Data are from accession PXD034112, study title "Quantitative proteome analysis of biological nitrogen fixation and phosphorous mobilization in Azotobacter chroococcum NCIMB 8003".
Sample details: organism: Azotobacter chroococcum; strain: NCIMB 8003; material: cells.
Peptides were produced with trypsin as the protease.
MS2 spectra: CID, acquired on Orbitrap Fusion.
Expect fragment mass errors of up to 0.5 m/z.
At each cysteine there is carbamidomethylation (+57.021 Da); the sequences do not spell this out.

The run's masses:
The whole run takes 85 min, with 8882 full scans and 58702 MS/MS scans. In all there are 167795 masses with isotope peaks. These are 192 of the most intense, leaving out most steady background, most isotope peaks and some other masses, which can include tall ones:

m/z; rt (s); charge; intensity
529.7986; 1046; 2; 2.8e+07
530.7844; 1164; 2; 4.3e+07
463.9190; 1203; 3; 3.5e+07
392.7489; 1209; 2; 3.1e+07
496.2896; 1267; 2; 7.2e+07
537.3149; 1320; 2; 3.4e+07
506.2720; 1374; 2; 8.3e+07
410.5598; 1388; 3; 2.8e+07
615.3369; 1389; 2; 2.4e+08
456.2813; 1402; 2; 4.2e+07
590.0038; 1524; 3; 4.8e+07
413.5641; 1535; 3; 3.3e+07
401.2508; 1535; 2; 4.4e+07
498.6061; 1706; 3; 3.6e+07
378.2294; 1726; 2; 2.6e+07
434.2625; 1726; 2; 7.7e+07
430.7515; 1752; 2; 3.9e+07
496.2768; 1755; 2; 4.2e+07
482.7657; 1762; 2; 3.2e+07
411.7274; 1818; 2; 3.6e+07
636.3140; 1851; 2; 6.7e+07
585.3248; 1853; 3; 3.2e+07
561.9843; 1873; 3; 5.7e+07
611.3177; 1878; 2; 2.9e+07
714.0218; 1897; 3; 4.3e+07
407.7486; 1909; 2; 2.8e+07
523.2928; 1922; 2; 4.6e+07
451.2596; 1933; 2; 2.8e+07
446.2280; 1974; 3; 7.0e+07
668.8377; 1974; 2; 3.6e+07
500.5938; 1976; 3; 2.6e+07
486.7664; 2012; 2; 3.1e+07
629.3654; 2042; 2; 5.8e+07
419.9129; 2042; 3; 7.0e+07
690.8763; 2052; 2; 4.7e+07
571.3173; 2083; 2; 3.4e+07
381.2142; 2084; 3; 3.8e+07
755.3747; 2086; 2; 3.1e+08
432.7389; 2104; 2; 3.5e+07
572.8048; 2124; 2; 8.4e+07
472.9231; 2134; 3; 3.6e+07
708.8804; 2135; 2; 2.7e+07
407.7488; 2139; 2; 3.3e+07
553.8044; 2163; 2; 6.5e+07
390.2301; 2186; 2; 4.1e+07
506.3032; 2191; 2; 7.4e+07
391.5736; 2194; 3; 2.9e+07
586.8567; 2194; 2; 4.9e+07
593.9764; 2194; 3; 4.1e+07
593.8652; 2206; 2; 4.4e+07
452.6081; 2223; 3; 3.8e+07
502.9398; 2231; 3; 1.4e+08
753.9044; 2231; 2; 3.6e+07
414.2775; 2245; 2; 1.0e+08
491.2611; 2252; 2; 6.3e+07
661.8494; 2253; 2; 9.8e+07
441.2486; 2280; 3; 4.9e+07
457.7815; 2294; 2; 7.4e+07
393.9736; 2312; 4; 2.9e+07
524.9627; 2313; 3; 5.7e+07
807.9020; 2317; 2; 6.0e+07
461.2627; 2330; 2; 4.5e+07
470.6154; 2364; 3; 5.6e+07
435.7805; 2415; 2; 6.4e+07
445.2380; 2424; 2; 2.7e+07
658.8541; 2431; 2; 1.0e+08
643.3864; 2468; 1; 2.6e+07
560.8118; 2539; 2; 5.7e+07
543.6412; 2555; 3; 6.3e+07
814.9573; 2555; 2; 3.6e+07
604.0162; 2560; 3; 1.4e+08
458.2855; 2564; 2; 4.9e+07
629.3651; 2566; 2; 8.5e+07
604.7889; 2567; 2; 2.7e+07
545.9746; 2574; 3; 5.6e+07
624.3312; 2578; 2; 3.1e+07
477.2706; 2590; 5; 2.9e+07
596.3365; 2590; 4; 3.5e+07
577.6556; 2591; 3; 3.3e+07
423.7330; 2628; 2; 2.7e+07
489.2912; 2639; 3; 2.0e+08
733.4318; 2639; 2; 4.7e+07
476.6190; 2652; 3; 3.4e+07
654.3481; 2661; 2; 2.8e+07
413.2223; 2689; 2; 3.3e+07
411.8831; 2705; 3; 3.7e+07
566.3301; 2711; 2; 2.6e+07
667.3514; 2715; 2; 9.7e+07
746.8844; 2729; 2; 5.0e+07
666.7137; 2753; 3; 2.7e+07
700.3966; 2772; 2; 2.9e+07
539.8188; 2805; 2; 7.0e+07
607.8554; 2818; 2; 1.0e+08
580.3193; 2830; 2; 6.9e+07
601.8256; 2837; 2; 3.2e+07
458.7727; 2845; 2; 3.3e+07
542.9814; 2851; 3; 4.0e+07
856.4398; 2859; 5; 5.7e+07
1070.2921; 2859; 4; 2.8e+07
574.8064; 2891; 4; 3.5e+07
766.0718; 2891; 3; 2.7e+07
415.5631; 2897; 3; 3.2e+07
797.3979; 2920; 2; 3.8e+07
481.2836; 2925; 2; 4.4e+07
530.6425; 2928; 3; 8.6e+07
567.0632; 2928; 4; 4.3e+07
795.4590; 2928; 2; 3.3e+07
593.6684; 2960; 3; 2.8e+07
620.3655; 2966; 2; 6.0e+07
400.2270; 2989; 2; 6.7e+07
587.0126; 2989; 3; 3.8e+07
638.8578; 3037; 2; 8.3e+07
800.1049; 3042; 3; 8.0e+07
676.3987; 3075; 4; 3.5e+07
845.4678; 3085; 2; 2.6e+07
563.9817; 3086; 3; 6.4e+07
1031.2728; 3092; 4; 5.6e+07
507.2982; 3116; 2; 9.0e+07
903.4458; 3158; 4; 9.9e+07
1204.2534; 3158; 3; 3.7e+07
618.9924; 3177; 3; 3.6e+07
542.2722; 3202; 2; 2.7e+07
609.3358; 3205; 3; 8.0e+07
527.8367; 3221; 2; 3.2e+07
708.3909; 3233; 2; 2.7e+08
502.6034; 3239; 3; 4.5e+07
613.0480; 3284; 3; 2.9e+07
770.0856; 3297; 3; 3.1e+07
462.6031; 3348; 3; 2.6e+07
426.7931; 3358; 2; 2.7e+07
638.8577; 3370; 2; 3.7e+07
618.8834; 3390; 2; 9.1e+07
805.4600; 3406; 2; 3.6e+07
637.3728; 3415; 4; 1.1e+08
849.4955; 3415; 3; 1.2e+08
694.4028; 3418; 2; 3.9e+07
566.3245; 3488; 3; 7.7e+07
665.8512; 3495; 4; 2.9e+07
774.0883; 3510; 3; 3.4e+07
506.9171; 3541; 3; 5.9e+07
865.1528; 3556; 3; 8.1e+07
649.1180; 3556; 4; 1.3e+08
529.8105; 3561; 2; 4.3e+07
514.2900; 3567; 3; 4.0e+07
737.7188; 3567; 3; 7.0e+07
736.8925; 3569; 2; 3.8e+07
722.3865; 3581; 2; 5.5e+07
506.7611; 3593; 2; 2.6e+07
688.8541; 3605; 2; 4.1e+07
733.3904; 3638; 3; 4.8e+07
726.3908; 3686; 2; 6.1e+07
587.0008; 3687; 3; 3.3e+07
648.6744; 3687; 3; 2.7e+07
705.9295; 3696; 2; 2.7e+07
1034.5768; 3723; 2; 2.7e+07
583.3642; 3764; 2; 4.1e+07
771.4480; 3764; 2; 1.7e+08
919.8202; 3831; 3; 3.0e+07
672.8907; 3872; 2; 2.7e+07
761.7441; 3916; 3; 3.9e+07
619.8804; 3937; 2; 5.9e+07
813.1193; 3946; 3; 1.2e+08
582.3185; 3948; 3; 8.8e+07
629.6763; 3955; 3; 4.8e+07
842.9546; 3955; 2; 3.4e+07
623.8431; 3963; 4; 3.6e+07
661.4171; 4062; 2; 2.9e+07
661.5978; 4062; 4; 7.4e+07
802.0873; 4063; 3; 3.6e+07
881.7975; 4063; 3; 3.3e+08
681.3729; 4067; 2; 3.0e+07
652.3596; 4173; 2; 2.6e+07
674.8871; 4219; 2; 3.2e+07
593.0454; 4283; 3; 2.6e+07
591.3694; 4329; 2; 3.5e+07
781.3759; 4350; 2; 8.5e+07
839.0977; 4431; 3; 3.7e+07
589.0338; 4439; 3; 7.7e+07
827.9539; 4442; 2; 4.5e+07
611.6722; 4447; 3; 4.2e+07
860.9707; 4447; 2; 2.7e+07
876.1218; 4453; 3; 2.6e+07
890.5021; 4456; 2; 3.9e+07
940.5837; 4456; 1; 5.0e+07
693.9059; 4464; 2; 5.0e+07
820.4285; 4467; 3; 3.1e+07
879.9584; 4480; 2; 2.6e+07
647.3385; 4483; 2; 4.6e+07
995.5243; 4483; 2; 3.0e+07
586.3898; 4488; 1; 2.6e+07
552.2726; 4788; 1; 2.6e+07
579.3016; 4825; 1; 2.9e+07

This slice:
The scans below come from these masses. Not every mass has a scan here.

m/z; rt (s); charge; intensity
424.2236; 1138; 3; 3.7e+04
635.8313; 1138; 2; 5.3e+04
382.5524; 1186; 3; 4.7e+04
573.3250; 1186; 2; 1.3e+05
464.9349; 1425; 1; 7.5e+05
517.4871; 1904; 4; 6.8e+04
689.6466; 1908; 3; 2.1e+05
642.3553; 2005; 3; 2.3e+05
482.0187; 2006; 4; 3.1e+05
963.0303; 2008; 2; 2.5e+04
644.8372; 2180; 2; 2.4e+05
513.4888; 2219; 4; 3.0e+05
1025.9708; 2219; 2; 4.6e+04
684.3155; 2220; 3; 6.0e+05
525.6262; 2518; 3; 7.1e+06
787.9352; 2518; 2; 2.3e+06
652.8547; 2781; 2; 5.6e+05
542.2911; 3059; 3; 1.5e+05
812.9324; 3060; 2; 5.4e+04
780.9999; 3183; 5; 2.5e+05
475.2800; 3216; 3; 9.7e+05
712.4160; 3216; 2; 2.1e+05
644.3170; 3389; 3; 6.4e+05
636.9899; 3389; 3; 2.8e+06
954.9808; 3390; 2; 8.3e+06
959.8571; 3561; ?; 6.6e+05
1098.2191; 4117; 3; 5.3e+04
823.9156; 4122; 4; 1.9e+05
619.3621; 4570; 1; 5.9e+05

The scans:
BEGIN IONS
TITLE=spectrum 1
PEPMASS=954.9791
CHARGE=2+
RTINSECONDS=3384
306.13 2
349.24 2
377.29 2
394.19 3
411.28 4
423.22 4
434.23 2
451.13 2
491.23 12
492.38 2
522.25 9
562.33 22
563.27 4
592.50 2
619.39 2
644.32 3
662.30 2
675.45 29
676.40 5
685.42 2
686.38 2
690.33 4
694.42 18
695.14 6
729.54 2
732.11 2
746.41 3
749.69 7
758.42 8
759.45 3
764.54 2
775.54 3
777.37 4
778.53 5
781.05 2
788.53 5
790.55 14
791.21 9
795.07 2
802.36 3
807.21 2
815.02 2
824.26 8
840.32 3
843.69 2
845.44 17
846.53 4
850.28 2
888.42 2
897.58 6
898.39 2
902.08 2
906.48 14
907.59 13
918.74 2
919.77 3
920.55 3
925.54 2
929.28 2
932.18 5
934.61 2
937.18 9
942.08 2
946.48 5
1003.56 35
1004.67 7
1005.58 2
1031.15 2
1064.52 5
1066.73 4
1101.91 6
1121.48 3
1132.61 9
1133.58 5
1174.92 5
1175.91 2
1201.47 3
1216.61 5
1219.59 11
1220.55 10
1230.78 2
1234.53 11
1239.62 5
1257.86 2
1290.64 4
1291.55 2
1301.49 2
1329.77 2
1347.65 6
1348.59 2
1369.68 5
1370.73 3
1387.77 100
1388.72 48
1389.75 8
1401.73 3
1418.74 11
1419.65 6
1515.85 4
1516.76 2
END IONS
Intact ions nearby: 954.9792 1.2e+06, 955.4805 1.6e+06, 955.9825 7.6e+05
Ion assignments: 377.29 [y3], 394.19 [b3], 423.22 [y9^2+], 434.23 [y4], 491.23 [y5], 492.38 [y5 iso1], 522.25 [b4], 562.33 [y6], 563.27 [y6 iso1], 675.45 [y7], 676.40 [y7 iso1], 690.33 [b6], 694.42 [y15^2+], 758.42 [y16^2+], 777.37 [b7], 788.53 [y8], 824.26 [y17^2+], 845.44 [y9], 846.53 [y9 iso1], 888.42 [b8-H2O], 906.48 [b8], 1003.56 [y11], 1004.67 [y11 iso1], 1064.52 [b10], 1121.48 [b11], 1132.61 [y12], 1133.58 [y12 iso1], 1216.61 [b12-H2O], 1219.59 [y13], 1220.55 [y13 iso1], 1234.53 [b12], 1290.64 [y14], 1291.55 [y14 iso1], 1329.77 [b13-H2O], 1347.65 [b13], 1348.59 [b13 iso1], 1369.68 [y15-H2O], 1387.77 [y15], 1388.72 [y15 iso1], 1401.73 [b14-NH3], 1418.74 [b14], 1419.65 [b14 iso1]
Candidate sequences: {"VYMQPASEGTGIIAGGAMR": "95%"}

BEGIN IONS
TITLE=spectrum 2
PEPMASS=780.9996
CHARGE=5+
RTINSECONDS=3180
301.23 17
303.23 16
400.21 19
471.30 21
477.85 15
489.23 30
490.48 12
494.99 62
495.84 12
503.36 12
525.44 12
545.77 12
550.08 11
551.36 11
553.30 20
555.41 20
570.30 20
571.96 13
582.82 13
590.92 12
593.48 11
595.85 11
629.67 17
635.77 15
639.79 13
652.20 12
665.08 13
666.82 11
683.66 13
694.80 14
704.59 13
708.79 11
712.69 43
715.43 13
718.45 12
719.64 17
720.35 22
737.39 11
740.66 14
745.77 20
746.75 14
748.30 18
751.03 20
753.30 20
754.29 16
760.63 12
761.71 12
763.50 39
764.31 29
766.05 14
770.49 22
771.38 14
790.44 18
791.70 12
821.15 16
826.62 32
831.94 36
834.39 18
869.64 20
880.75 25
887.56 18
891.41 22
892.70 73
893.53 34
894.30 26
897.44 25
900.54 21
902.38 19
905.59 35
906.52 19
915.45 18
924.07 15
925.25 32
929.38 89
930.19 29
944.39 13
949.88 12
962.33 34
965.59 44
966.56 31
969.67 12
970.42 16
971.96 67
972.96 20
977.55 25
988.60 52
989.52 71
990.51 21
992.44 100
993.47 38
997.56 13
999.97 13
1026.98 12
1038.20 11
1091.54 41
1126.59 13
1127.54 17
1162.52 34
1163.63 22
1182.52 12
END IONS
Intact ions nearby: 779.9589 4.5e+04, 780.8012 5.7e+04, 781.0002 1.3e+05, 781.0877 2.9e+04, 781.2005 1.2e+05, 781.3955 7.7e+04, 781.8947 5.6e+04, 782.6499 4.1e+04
Ion assignments: 303.23 [y2], 494.99 [y8^2+], 790.44 [y6], 891.41 [y7], 892.70 [y23^3+], 925.25 [y16^2+], 962.33 [b16^2+], 988.60 [y8], 989.52 [y17^2+], 1126.59 [b9]
Candidate sequences: {"HTNSCFFTMVALDENRKPTQVPPLQPTTEQEKR selected as M+1": "60%", "HTN(deam)SCFFTMVALDENRKPTQVPPLQPTTEQEKR": "5%"}
Deamidation and a 13C precursor both add about 1 Da.

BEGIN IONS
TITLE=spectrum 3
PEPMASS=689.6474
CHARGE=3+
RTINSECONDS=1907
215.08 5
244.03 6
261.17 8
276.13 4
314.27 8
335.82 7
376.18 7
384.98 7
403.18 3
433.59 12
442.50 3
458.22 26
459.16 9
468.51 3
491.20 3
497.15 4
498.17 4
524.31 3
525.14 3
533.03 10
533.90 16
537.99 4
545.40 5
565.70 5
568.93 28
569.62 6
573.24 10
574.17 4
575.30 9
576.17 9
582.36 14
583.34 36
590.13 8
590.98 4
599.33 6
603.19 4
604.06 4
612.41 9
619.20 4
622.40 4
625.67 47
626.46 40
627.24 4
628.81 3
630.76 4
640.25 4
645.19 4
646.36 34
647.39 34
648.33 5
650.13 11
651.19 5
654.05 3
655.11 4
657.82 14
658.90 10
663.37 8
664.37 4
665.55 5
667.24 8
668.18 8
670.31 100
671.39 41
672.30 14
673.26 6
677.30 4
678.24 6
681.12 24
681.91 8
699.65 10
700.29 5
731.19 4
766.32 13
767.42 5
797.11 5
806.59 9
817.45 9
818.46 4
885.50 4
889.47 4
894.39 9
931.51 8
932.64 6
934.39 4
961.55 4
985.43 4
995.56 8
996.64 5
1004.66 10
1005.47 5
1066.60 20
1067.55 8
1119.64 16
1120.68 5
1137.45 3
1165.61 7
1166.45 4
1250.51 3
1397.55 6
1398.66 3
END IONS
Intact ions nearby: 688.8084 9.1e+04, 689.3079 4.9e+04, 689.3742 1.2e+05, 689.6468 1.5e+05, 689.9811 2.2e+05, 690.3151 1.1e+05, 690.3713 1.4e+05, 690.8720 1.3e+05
Ion assignments: 433.59 [b7^2+], 458.22 [y4], 459.16 [y4 iso1], 533.03 [b9^2+], 568.93 [b10^2+], 573.24 [y5], 574.17 [y5 iso1], 622.40 [b5], 625.67 [b11^2+], 670.31 [y6], 671.39 [y6 iso1], 699.65 [b12^2+], 817.45 [y7], 818.46 [y7 iso1], 889.47 [b16^2+], 931.51 [y8], 932.64 [y8 iso1], 1250.51 [b11], 1397.55 [b12], 1398.66 [b12 iso1]
Candidate sequences: {"TVHHM(ox)QDEAANFPDPADR": "98%"}

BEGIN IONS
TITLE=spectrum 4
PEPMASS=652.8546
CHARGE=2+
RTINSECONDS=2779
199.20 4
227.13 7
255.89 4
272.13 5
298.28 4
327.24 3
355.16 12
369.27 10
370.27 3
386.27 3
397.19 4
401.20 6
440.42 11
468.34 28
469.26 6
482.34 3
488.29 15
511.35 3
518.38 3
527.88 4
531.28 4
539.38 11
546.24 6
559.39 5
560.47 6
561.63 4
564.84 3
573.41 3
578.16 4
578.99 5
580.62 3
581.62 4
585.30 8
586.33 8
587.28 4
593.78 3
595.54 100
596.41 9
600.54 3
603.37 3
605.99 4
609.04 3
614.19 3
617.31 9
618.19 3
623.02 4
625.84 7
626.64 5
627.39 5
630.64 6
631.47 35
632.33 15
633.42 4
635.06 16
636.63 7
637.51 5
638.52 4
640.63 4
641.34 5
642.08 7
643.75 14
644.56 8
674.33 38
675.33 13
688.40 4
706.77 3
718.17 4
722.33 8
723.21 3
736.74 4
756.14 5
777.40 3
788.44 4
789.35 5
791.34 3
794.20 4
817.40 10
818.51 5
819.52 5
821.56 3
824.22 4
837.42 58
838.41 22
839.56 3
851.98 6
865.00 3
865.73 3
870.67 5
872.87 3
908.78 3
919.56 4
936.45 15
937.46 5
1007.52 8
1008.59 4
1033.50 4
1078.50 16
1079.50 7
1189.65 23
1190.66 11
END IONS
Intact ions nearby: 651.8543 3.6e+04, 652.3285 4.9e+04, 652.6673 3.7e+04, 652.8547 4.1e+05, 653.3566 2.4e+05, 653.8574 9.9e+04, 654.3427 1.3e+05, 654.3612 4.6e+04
Ion assignments: 199.20 [a2], 227.13 [b2], 272.13 [y2], 298.28 [b3], 369.27 [b4], 370.27 [b4 iso1], 401.20 [y3], 440.42 [a5], 468.34 [b5], 469.26 [b5 iso1], 488.29 [y4], 595.54 [b11^2+], 617.31 [y5], 618.19 [y5 iso1], 631.47 [b6], 632.33 [b6 iso1], 643.75 [prec-H2O^2+], 674.33 [y6], 675.33 [y6 iso1], 688.40 [b7], 817.40 [b8], 818.51 [b8 iso1], 837.42 [y7], 838.41 [y7 iso1], 936.45 [y8], 937.46 [y8 iso1], 1007.52 [y9], 1008.59 [y9 iso1], 1033.50 [b10], 1078.50 [y10], 1079.50 [y10 iso1], 1189.65 [b11], 1190.66 [b11 iso1]
Candidate sequences: {"ILAAVYGESERP": "99%"}

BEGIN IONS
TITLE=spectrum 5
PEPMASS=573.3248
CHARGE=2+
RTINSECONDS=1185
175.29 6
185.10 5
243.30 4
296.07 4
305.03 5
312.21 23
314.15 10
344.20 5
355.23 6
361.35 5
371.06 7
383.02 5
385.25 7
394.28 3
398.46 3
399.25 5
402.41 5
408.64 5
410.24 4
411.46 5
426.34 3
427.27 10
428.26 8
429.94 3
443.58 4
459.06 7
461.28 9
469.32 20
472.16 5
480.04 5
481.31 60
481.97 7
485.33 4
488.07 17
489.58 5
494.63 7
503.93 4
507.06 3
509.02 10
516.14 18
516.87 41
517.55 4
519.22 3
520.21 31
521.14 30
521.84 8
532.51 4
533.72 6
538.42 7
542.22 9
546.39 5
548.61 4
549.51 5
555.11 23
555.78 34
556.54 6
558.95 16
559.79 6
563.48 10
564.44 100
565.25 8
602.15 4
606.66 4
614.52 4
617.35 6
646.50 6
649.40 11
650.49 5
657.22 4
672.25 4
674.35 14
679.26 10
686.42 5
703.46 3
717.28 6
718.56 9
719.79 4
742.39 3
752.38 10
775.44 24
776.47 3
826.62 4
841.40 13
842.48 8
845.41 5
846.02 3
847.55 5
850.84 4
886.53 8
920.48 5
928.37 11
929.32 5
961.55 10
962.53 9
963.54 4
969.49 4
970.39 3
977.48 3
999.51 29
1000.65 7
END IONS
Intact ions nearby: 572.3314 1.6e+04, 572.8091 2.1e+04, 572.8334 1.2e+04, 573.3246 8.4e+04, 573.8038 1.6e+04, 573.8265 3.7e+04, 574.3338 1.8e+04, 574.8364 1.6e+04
Ion assignments: 185.10 [b2], 461.28 [y5], 481.31 [y10^2+], 516.87 [y11^2+], 564.44 [prec-H2O^2+], 617.35 [y6], 674.35 [y7], 742.39 [b8], 775.44 [y8], 776.47 [y8 iso1], 841.40 [b9], 842.48 [b9 iso1], 886.53 [y9-H2O], 928.37 [b10], 929.32 [b10 iso1], 961.55 [y10], 999.51 [b11], 1000.65 [b11 iso1]
Candidate sequences: {"LAGETGRGVSAK": "99%"}

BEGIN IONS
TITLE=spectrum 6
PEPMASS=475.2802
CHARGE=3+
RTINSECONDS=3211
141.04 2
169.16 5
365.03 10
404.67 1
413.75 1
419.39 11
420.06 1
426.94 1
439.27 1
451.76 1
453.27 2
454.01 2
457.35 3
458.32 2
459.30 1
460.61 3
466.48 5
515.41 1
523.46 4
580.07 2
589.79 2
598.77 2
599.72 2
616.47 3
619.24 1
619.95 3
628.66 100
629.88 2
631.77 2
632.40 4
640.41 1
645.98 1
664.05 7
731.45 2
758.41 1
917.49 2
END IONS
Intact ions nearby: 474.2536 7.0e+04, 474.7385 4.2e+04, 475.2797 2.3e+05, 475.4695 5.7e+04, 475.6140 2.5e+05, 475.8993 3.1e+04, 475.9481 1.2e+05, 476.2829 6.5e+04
Ion assignments: 169.16 [b2], 419.39 [y10^3+], 523.46 [y8^2+], 616.47 [y5], 628.66 [y10^2+], 664.05 [y11^2+], 731.45 [y6]
Candidate sequences: {"PAPIKWDTNLIR": "99%"}

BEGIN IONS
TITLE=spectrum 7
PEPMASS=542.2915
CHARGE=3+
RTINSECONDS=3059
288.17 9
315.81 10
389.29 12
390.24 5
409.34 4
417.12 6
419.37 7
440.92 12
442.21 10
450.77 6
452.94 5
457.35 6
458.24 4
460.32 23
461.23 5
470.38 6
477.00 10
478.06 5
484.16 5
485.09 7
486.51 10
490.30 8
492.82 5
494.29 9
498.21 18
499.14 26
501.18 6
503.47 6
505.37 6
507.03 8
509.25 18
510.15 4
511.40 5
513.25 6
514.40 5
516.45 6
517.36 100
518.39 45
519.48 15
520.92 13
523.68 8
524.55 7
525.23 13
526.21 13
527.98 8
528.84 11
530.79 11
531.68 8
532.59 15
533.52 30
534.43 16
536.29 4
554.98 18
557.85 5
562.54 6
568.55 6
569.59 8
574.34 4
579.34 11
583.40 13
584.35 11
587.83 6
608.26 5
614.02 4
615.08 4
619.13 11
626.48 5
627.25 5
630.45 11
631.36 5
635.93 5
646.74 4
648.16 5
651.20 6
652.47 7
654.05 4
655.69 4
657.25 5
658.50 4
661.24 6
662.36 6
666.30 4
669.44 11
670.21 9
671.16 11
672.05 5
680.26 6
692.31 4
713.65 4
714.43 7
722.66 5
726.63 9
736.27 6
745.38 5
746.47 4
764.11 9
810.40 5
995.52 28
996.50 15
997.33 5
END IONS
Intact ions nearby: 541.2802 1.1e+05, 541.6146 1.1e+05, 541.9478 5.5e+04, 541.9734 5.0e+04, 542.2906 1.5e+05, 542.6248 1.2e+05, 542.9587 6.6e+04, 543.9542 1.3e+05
Ion assignments: 288.17 [y2], 315.81 [y6^2+], 389.29 [y3], 440.92 [b8^2+], 460.32 [y4], 461.23 [y4 iso1], 498.21 [b9^2+], 517.36 [y5], 518.39 [y5 iso1], 554.98 [b10^2+], 579.34 [b5], 583.40 [b11^2+], 619.13 [b12^2+], 630.45 [y6], 631.36 [y6 iso1], 662.36 [b6-H2O], 669.44 [b13^2+], 745.38 [y7], 995.52 [b9], 996.50 [b9 iso1]
Candidate sequences: {"KGMYVTEADIGATLR": "99%"}

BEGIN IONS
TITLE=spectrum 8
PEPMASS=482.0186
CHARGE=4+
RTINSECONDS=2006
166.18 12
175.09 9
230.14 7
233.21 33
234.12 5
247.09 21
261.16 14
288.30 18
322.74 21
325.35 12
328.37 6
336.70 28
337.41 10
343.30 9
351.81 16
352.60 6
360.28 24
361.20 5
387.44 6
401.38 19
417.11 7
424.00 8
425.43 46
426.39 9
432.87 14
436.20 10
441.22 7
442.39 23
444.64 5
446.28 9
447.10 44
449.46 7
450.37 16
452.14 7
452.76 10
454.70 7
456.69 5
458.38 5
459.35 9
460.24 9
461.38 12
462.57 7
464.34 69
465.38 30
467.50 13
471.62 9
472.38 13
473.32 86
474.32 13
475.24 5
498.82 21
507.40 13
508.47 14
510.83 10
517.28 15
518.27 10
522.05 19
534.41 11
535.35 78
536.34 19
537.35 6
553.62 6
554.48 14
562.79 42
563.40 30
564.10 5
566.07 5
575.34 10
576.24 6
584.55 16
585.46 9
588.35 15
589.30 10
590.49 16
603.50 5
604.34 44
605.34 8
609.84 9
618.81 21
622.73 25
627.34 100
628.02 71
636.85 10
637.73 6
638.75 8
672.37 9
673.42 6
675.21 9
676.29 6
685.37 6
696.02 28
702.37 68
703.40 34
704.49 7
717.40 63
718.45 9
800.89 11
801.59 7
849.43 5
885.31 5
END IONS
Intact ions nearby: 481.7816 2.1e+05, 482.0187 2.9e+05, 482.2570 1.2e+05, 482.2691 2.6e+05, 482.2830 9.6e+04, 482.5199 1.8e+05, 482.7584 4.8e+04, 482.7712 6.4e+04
Ion assignments: 175.09 [y1], 336.70 [b6^2+], 401.38 [b7^2+], 442.39 [y6^2+], 460.24 [y3-H2O], 464.34 [y10^3+], 498.82 [y7^2+], 517.28 [b5-H2O], 522.05 [b9^2+], 535.35 [b5], 536.34 [b5 iso1], 562.79 [y8^2+], 575.34 [y4-NH3], 603.50 [b10^2+], 627.34 [y9^2+], 672.37 [b6], 696.02 [y10^2+], 702.37 [y5-H2O], 703.40 [y5-H2O iso1], 800.89 [y12^2+]
Candidate sequences: {"RPAPLHEQLYQNFRR": "99%"}

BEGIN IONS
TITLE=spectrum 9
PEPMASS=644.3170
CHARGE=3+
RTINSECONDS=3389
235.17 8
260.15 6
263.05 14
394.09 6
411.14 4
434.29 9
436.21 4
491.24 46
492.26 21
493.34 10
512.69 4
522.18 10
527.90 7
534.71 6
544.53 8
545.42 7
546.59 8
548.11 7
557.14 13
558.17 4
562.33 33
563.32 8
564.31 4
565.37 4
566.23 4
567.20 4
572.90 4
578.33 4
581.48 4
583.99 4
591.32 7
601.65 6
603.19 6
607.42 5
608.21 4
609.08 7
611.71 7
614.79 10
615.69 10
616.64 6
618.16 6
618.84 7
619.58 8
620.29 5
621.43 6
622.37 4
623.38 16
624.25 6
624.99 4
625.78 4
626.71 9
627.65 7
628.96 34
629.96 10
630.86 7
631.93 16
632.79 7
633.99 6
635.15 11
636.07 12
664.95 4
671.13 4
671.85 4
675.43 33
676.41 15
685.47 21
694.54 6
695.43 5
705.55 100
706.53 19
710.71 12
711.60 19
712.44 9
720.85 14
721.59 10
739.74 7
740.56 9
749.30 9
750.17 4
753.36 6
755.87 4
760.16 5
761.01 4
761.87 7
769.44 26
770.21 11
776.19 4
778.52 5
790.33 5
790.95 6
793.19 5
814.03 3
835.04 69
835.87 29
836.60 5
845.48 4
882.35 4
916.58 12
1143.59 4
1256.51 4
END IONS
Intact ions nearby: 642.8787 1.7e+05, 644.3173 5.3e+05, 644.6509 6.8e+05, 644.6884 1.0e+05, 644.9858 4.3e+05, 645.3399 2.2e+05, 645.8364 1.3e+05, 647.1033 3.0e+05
Compared with scan 1, this peptide measures about 21.99 Da heavier. The peaks in common include that scan's b3, b4, y4, y5, y6, y7 and y9. Moved by the same mass, divided by the ion's charge: that scan's b11 to 1143.59, b12 to 1256.51, y15^2+ to 705.55, y16^2+ to 769.44, y17^2+ to 835.04.
Ion assignments: 235.17 [a2], 263.05 [b2], 394.09 [b3], 434.29 [y4], 491.24 [y5], 492.26 [y5 iso1], 522.18 [b4], 562.33 [y6], 563.32 [y6 iso1], 621.43 [y13^2+], 628.96 [b12^2+], 675.43 [y7], 676.41 [y7 iso1], 685.47 [b13^2+], 705.55 [y15^2+], 720.85 [b14^2+], 740.56 [b15-H2O^2+], 749.30 [b15^2+ or a7], 769.44 [y16^2+], 835.04 [y17^2+], 845.48 [y9], 916.58 [y18^2+], 1143.59 [b11], 1256.51 [b12]
Candidate sequences: {"VYMQPASEGTGIIAGGAMR with a sodium ion in place of a proton (+21.982 Da); the site is not settled": "90%"}

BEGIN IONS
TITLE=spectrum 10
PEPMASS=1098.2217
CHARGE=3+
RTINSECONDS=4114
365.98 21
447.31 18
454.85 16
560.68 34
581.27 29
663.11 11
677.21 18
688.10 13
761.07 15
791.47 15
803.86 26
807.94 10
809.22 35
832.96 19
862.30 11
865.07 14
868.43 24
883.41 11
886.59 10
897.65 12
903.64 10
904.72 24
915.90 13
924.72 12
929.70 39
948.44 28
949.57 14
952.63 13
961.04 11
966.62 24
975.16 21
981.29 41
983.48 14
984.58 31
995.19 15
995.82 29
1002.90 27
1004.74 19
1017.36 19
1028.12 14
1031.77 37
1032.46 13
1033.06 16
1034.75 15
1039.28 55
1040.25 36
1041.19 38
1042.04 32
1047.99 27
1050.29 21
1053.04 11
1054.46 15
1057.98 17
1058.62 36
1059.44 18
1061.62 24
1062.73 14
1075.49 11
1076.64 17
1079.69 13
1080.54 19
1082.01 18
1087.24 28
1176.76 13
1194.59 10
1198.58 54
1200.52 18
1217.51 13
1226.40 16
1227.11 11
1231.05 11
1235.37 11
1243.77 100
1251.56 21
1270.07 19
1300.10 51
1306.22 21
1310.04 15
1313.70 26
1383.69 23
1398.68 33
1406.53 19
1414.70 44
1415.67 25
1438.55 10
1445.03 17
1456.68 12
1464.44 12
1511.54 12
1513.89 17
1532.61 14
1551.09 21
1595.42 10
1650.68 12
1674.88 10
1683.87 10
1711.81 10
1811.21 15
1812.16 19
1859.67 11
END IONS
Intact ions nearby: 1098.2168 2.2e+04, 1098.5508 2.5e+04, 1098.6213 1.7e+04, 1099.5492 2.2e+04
Ion assignments: 365.98 [b3], 447.31 [b4-H2O], 677.21 [b6-H2O], 791.47 [b14^2+], 984.58 [b9-H2O], 1039.28 [b19-H2O^2+], 1047.99 [b19^2+], 1082.01 [y19^2+], 1194.59 [y21^2+], 1198.58 [y10], 1251.56 [y11-H2O], 1300.10 [y23^2+], 1383.69 [y12], 1414.70 [y25^2+], 1464.44 [y26^2+], 1532.61 [y27^2+], 1711.81 [y15]
Candidate sequences: {"EVHVDDLPPELLSHAQENAPANNWEQALR": "90%"}

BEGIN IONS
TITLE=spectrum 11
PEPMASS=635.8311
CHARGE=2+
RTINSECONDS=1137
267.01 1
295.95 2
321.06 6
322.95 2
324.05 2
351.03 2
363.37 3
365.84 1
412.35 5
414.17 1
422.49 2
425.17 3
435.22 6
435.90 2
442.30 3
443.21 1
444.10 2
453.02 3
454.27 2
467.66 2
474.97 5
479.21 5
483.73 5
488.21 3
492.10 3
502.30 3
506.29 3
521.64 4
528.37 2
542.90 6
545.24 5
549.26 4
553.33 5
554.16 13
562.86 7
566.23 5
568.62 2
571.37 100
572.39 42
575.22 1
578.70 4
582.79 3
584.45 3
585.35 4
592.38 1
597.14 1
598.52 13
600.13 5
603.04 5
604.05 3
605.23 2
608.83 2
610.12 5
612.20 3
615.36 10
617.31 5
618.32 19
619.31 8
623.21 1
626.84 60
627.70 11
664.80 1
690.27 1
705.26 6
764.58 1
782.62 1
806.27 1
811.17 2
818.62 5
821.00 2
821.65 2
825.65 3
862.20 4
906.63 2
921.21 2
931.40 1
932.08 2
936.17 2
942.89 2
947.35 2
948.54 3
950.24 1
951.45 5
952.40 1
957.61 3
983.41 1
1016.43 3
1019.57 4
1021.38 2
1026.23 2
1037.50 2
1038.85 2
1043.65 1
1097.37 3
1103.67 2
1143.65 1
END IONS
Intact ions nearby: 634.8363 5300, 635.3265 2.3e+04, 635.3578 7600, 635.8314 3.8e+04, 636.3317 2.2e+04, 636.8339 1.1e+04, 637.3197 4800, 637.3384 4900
Ion assignments: 321.06 [y3], 324.05 [b3], 425.17 [a4], 435.22 [b4-H2O], 453.02 [b4], 549.26 [y5], 554.16 [b10-NH3^2+ or b10-H2O^2+], 566.23 [b5], 571.37 [y10^2+], 626.84 [prec-H2O^2+], 947.35 [y8], 1019.57 [b9-H2O], 1037.50 [b9]
Candidate sequences: {"EGHELRVESSK": "99%"}

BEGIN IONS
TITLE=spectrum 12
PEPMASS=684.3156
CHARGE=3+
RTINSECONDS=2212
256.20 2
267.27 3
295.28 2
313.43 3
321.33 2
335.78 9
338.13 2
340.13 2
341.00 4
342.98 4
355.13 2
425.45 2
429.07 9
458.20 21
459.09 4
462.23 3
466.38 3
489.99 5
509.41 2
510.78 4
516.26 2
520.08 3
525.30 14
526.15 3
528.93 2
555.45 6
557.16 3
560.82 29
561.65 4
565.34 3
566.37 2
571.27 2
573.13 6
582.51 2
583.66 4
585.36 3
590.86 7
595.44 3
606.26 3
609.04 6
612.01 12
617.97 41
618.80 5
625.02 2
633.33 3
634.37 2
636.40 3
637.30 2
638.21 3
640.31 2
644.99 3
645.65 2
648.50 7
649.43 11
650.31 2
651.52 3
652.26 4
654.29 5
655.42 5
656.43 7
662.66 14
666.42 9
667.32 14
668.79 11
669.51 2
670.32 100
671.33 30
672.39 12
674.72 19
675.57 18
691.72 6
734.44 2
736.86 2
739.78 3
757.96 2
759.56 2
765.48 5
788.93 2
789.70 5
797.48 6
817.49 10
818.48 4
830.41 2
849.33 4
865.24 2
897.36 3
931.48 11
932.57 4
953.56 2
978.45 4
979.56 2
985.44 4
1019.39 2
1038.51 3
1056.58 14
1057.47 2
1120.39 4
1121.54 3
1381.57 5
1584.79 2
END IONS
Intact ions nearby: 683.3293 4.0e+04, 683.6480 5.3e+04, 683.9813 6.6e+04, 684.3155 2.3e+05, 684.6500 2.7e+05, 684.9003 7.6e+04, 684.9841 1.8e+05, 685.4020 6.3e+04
Relative to scan 3, this peptide measures about 16.00 Da lighter. The peaks in common include scan 3's y4, y6, y7 and y8. Shifted by that mass, divided by the ion's charge: scan 3's b5 to 606.26, b9^2+ to 525.30, b10^2+ to 560.82, b11^2+ to 617.97, b12 to 1381.57.
Ion assignments: 335.78 [y6^2+], 338.13 [b3], 458.20 [y4], 459.09 [y4 iso1], 525.30 [b9^2+], 560.82 [b10^2+], 606.26 [b5], 617.97 [b11^2+], 670.32 [y6], 671.33 [y6 iso1], 734.44 [b6], 797.48 [b14^2+], 817.49 [y7], 818.48 [y7 iso1], 849.33 [b7], 931.48 [y8], 932.57 [y8 iso1], 978.45 [b8], 979.56 [b8 iso1], 985.44 [y9-NH3], 1056.58 [y10-NH3], 1057.47 [y10-NH3 iso1], 1381.57 [b12]
Candidate sequences: {"TVHHMQDEAANFPDPADR": "99%"}

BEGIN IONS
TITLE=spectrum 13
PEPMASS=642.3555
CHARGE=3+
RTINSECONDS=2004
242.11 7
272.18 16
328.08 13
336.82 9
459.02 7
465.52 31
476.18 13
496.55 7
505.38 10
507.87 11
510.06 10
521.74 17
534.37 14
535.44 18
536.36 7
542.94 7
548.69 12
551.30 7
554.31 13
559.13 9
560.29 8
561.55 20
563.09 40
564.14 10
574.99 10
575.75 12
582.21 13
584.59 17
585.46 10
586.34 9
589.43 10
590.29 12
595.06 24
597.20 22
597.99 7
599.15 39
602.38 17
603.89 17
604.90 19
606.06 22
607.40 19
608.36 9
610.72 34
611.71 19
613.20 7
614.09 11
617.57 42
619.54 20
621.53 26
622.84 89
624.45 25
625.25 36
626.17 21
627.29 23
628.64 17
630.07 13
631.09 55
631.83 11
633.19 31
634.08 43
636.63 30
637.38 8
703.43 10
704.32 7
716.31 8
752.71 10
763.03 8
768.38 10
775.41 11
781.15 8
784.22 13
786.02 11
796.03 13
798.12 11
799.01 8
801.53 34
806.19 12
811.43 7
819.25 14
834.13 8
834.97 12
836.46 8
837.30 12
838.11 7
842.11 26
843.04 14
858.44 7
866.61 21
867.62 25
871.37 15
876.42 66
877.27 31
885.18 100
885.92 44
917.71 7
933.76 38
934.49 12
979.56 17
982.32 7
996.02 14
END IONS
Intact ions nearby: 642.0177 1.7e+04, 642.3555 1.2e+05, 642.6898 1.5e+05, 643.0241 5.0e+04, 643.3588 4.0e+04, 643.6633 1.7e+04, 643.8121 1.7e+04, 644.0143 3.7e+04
The same neutral mass as scan 8, in a different charge state and at about the same time. The peaks in common include that scan's b5, b6^2+, b9^2+, y8^2+ and y9^2+.
Ion assignments: 336.82 [b6^2+], 465.52 [b8^2+], 521.74 [b9^2+], 535.44 [b5], 536.36 [b5 iso1], 563.09 [y8^2+], 627.29 [y9^2+], 636.63 [prec-H2O^3+], 752.71 [y11^2+], 798.12 [b13^2+], 836.46 [y13^2+], 876.42 [b14^2+], 885.18 [y14^2+]
Candidate sequences: {"RPAPLHEQLYQNFRR": "99%"}

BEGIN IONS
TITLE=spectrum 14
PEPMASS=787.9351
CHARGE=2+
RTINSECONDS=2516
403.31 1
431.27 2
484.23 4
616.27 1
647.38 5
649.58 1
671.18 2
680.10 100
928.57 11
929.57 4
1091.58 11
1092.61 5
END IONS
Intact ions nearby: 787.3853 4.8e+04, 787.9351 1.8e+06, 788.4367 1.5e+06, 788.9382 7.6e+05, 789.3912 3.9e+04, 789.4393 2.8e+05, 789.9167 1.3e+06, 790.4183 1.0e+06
Ion assignments: 484.23 [b5], 647.38 [b6], 680.10 [y12^2+], 928.57 [y8], 929.57 [y8 iso1], 1091.58 [y9], 1092.61 [y9 iso1]
Candidate sequences: {"TDPGIYPSQEVLKK": "90%"}

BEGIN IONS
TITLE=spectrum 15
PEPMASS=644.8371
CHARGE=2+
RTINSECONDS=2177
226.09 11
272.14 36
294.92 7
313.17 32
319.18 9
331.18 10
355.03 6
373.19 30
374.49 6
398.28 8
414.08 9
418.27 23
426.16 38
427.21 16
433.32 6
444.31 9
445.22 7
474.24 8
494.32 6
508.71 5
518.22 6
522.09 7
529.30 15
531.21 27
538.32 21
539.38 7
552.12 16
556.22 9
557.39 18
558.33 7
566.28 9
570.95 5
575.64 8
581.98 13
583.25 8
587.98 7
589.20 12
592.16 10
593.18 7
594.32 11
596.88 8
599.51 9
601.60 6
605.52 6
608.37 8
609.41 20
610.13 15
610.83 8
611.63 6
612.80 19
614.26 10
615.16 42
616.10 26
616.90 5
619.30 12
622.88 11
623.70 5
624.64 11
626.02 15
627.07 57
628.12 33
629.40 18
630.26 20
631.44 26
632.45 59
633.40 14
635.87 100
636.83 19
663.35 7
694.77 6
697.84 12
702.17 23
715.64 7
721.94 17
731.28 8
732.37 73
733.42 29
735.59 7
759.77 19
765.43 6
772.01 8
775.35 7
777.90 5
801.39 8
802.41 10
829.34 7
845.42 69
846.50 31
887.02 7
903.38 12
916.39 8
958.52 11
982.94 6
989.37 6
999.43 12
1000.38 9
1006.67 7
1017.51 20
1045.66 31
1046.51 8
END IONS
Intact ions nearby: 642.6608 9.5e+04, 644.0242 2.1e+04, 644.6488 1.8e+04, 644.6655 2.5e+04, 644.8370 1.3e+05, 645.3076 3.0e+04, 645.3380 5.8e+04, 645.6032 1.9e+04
Ion assignments: 226.09 [b2-H2O], 272.14 [y2], 313.17 [b3-H2O], 331.18 [b3], 373.19 [y3], 426.16 [b4-H2O], 444.31 [b4], 474.24 [y4], 529.30 [a5], 531.21 [y5], 557.39 [b5], 558.33 [b5 iso1], 587.98 [y11^2+], 635.87 [prec-H2O^2+], 732.37 [y7], 733.42 [y7 iso1], 845.42 [y8], 846.50 [y8 iso1], 916.39 [b9], 958.52 [y9], 999.43 [b10-H2O], 1000.38 [b10-H2O iso1], 1017.51 [b10], 1045.66 [y10], 1046.51 [y10 iso1]
Candidate sequences: {"NESILSNGTTPR": "99%"}

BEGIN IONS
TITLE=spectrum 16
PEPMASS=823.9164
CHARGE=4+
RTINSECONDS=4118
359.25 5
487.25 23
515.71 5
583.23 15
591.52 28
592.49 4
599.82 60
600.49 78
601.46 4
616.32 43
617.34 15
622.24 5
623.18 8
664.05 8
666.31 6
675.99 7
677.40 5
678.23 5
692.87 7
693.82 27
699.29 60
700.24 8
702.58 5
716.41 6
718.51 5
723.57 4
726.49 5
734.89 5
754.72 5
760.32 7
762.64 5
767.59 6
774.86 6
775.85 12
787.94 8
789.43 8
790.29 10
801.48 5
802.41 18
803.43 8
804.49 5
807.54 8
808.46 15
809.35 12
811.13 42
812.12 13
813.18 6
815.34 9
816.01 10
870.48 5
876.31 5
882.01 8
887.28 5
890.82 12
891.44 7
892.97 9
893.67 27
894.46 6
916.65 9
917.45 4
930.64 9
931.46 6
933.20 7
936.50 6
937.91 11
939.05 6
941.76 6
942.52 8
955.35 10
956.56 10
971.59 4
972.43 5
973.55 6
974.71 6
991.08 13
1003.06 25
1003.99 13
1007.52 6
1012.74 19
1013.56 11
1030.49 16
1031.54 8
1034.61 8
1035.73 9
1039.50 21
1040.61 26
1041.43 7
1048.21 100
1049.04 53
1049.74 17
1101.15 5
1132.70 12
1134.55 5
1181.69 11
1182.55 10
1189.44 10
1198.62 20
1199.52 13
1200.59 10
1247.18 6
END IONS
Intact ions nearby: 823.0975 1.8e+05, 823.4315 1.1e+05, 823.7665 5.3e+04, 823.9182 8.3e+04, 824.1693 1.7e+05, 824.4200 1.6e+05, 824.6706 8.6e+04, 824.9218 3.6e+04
Ion assignments: 359.25 [y3], 487.25 [y4], 599.82 [y10^2+], 616.32 [y5], 617.34 [y5 iso1], 699.29 [b19^3+], 790.29 [b7-H2O], 802.41 [y6], 803.43 [y6 iso1], 808.46 [b7], 890.82 [b16^2+], 955.35 [b17^2+], 1012.74 [b18^2+], 1030.49 [y8], 1031.54 [y8 iso1], 1048.21 [b19^2+], 1198.62 [y10], 1199.52 [y10 iso1]
Candidate sequences: {"EVHVDDLPPELLSHAQENAPANNWEQALR": "99%"}

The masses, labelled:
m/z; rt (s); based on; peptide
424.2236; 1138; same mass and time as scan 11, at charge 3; EGHELRVESSK
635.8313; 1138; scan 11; EGHELRVESSK
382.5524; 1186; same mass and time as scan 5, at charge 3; LAGETGRGVSAK
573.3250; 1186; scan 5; LAGETGRGVSAK
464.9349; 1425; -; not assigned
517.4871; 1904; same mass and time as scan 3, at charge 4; TVHHM(ox)QDEAANFPDPADR
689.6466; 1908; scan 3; TVHHM(ox)QDEAANFPDPADR
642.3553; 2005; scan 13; RPAPLHEQLYQNFRR
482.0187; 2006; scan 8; RPAPLHEQLYQNFRR
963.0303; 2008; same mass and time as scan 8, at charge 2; RPAPLHEQLYQNFRR
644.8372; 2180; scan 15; NESILSNGTTPR
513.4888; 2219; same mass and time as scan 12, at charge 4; TVHHMQDEAANFPDPADR
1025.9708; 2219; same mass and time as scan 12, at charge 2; TVHHMQDEAANFPDPADR
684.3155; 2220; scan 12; TVHHMQDEAANFPDPADR
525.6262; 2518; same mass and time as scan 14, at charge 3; TDPGIYPSQEVLKK
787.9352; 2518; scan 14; TDPGIYPSQEVLKK
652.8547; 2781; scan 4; ILAAVYGESERP
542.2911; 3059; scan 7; KGMYVTEADIGATLR
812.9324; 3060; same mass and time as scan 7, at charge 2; KGMYVTEADIGATLR
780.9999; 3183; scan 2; HTNSCFFTMVALDENRKPTQVPPLQPTTEQEKR selected as M+1 (uncertain)
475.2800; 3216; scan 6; PAPIKWDTNLIR
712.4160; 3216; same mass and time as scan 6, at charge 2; PAPIKWDTNLIR
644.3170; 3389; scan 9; VYMQPASEGTGIIAGGAMR with a sodium ion in place of a proton (+21.982 Da); the site is not settled
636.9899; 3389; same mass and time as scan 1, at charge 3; VYMQPASEGTGIIAGGAMR
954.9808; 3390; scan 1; VYMQPASEGTGIIAGGAMR
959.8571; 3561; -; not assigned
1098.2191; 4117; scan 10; EVHVDDLPPELLSHAQENAPANNWEQALR
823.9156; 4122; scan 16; EVHVDDLPPELLSHAQENAPANNWEQALR
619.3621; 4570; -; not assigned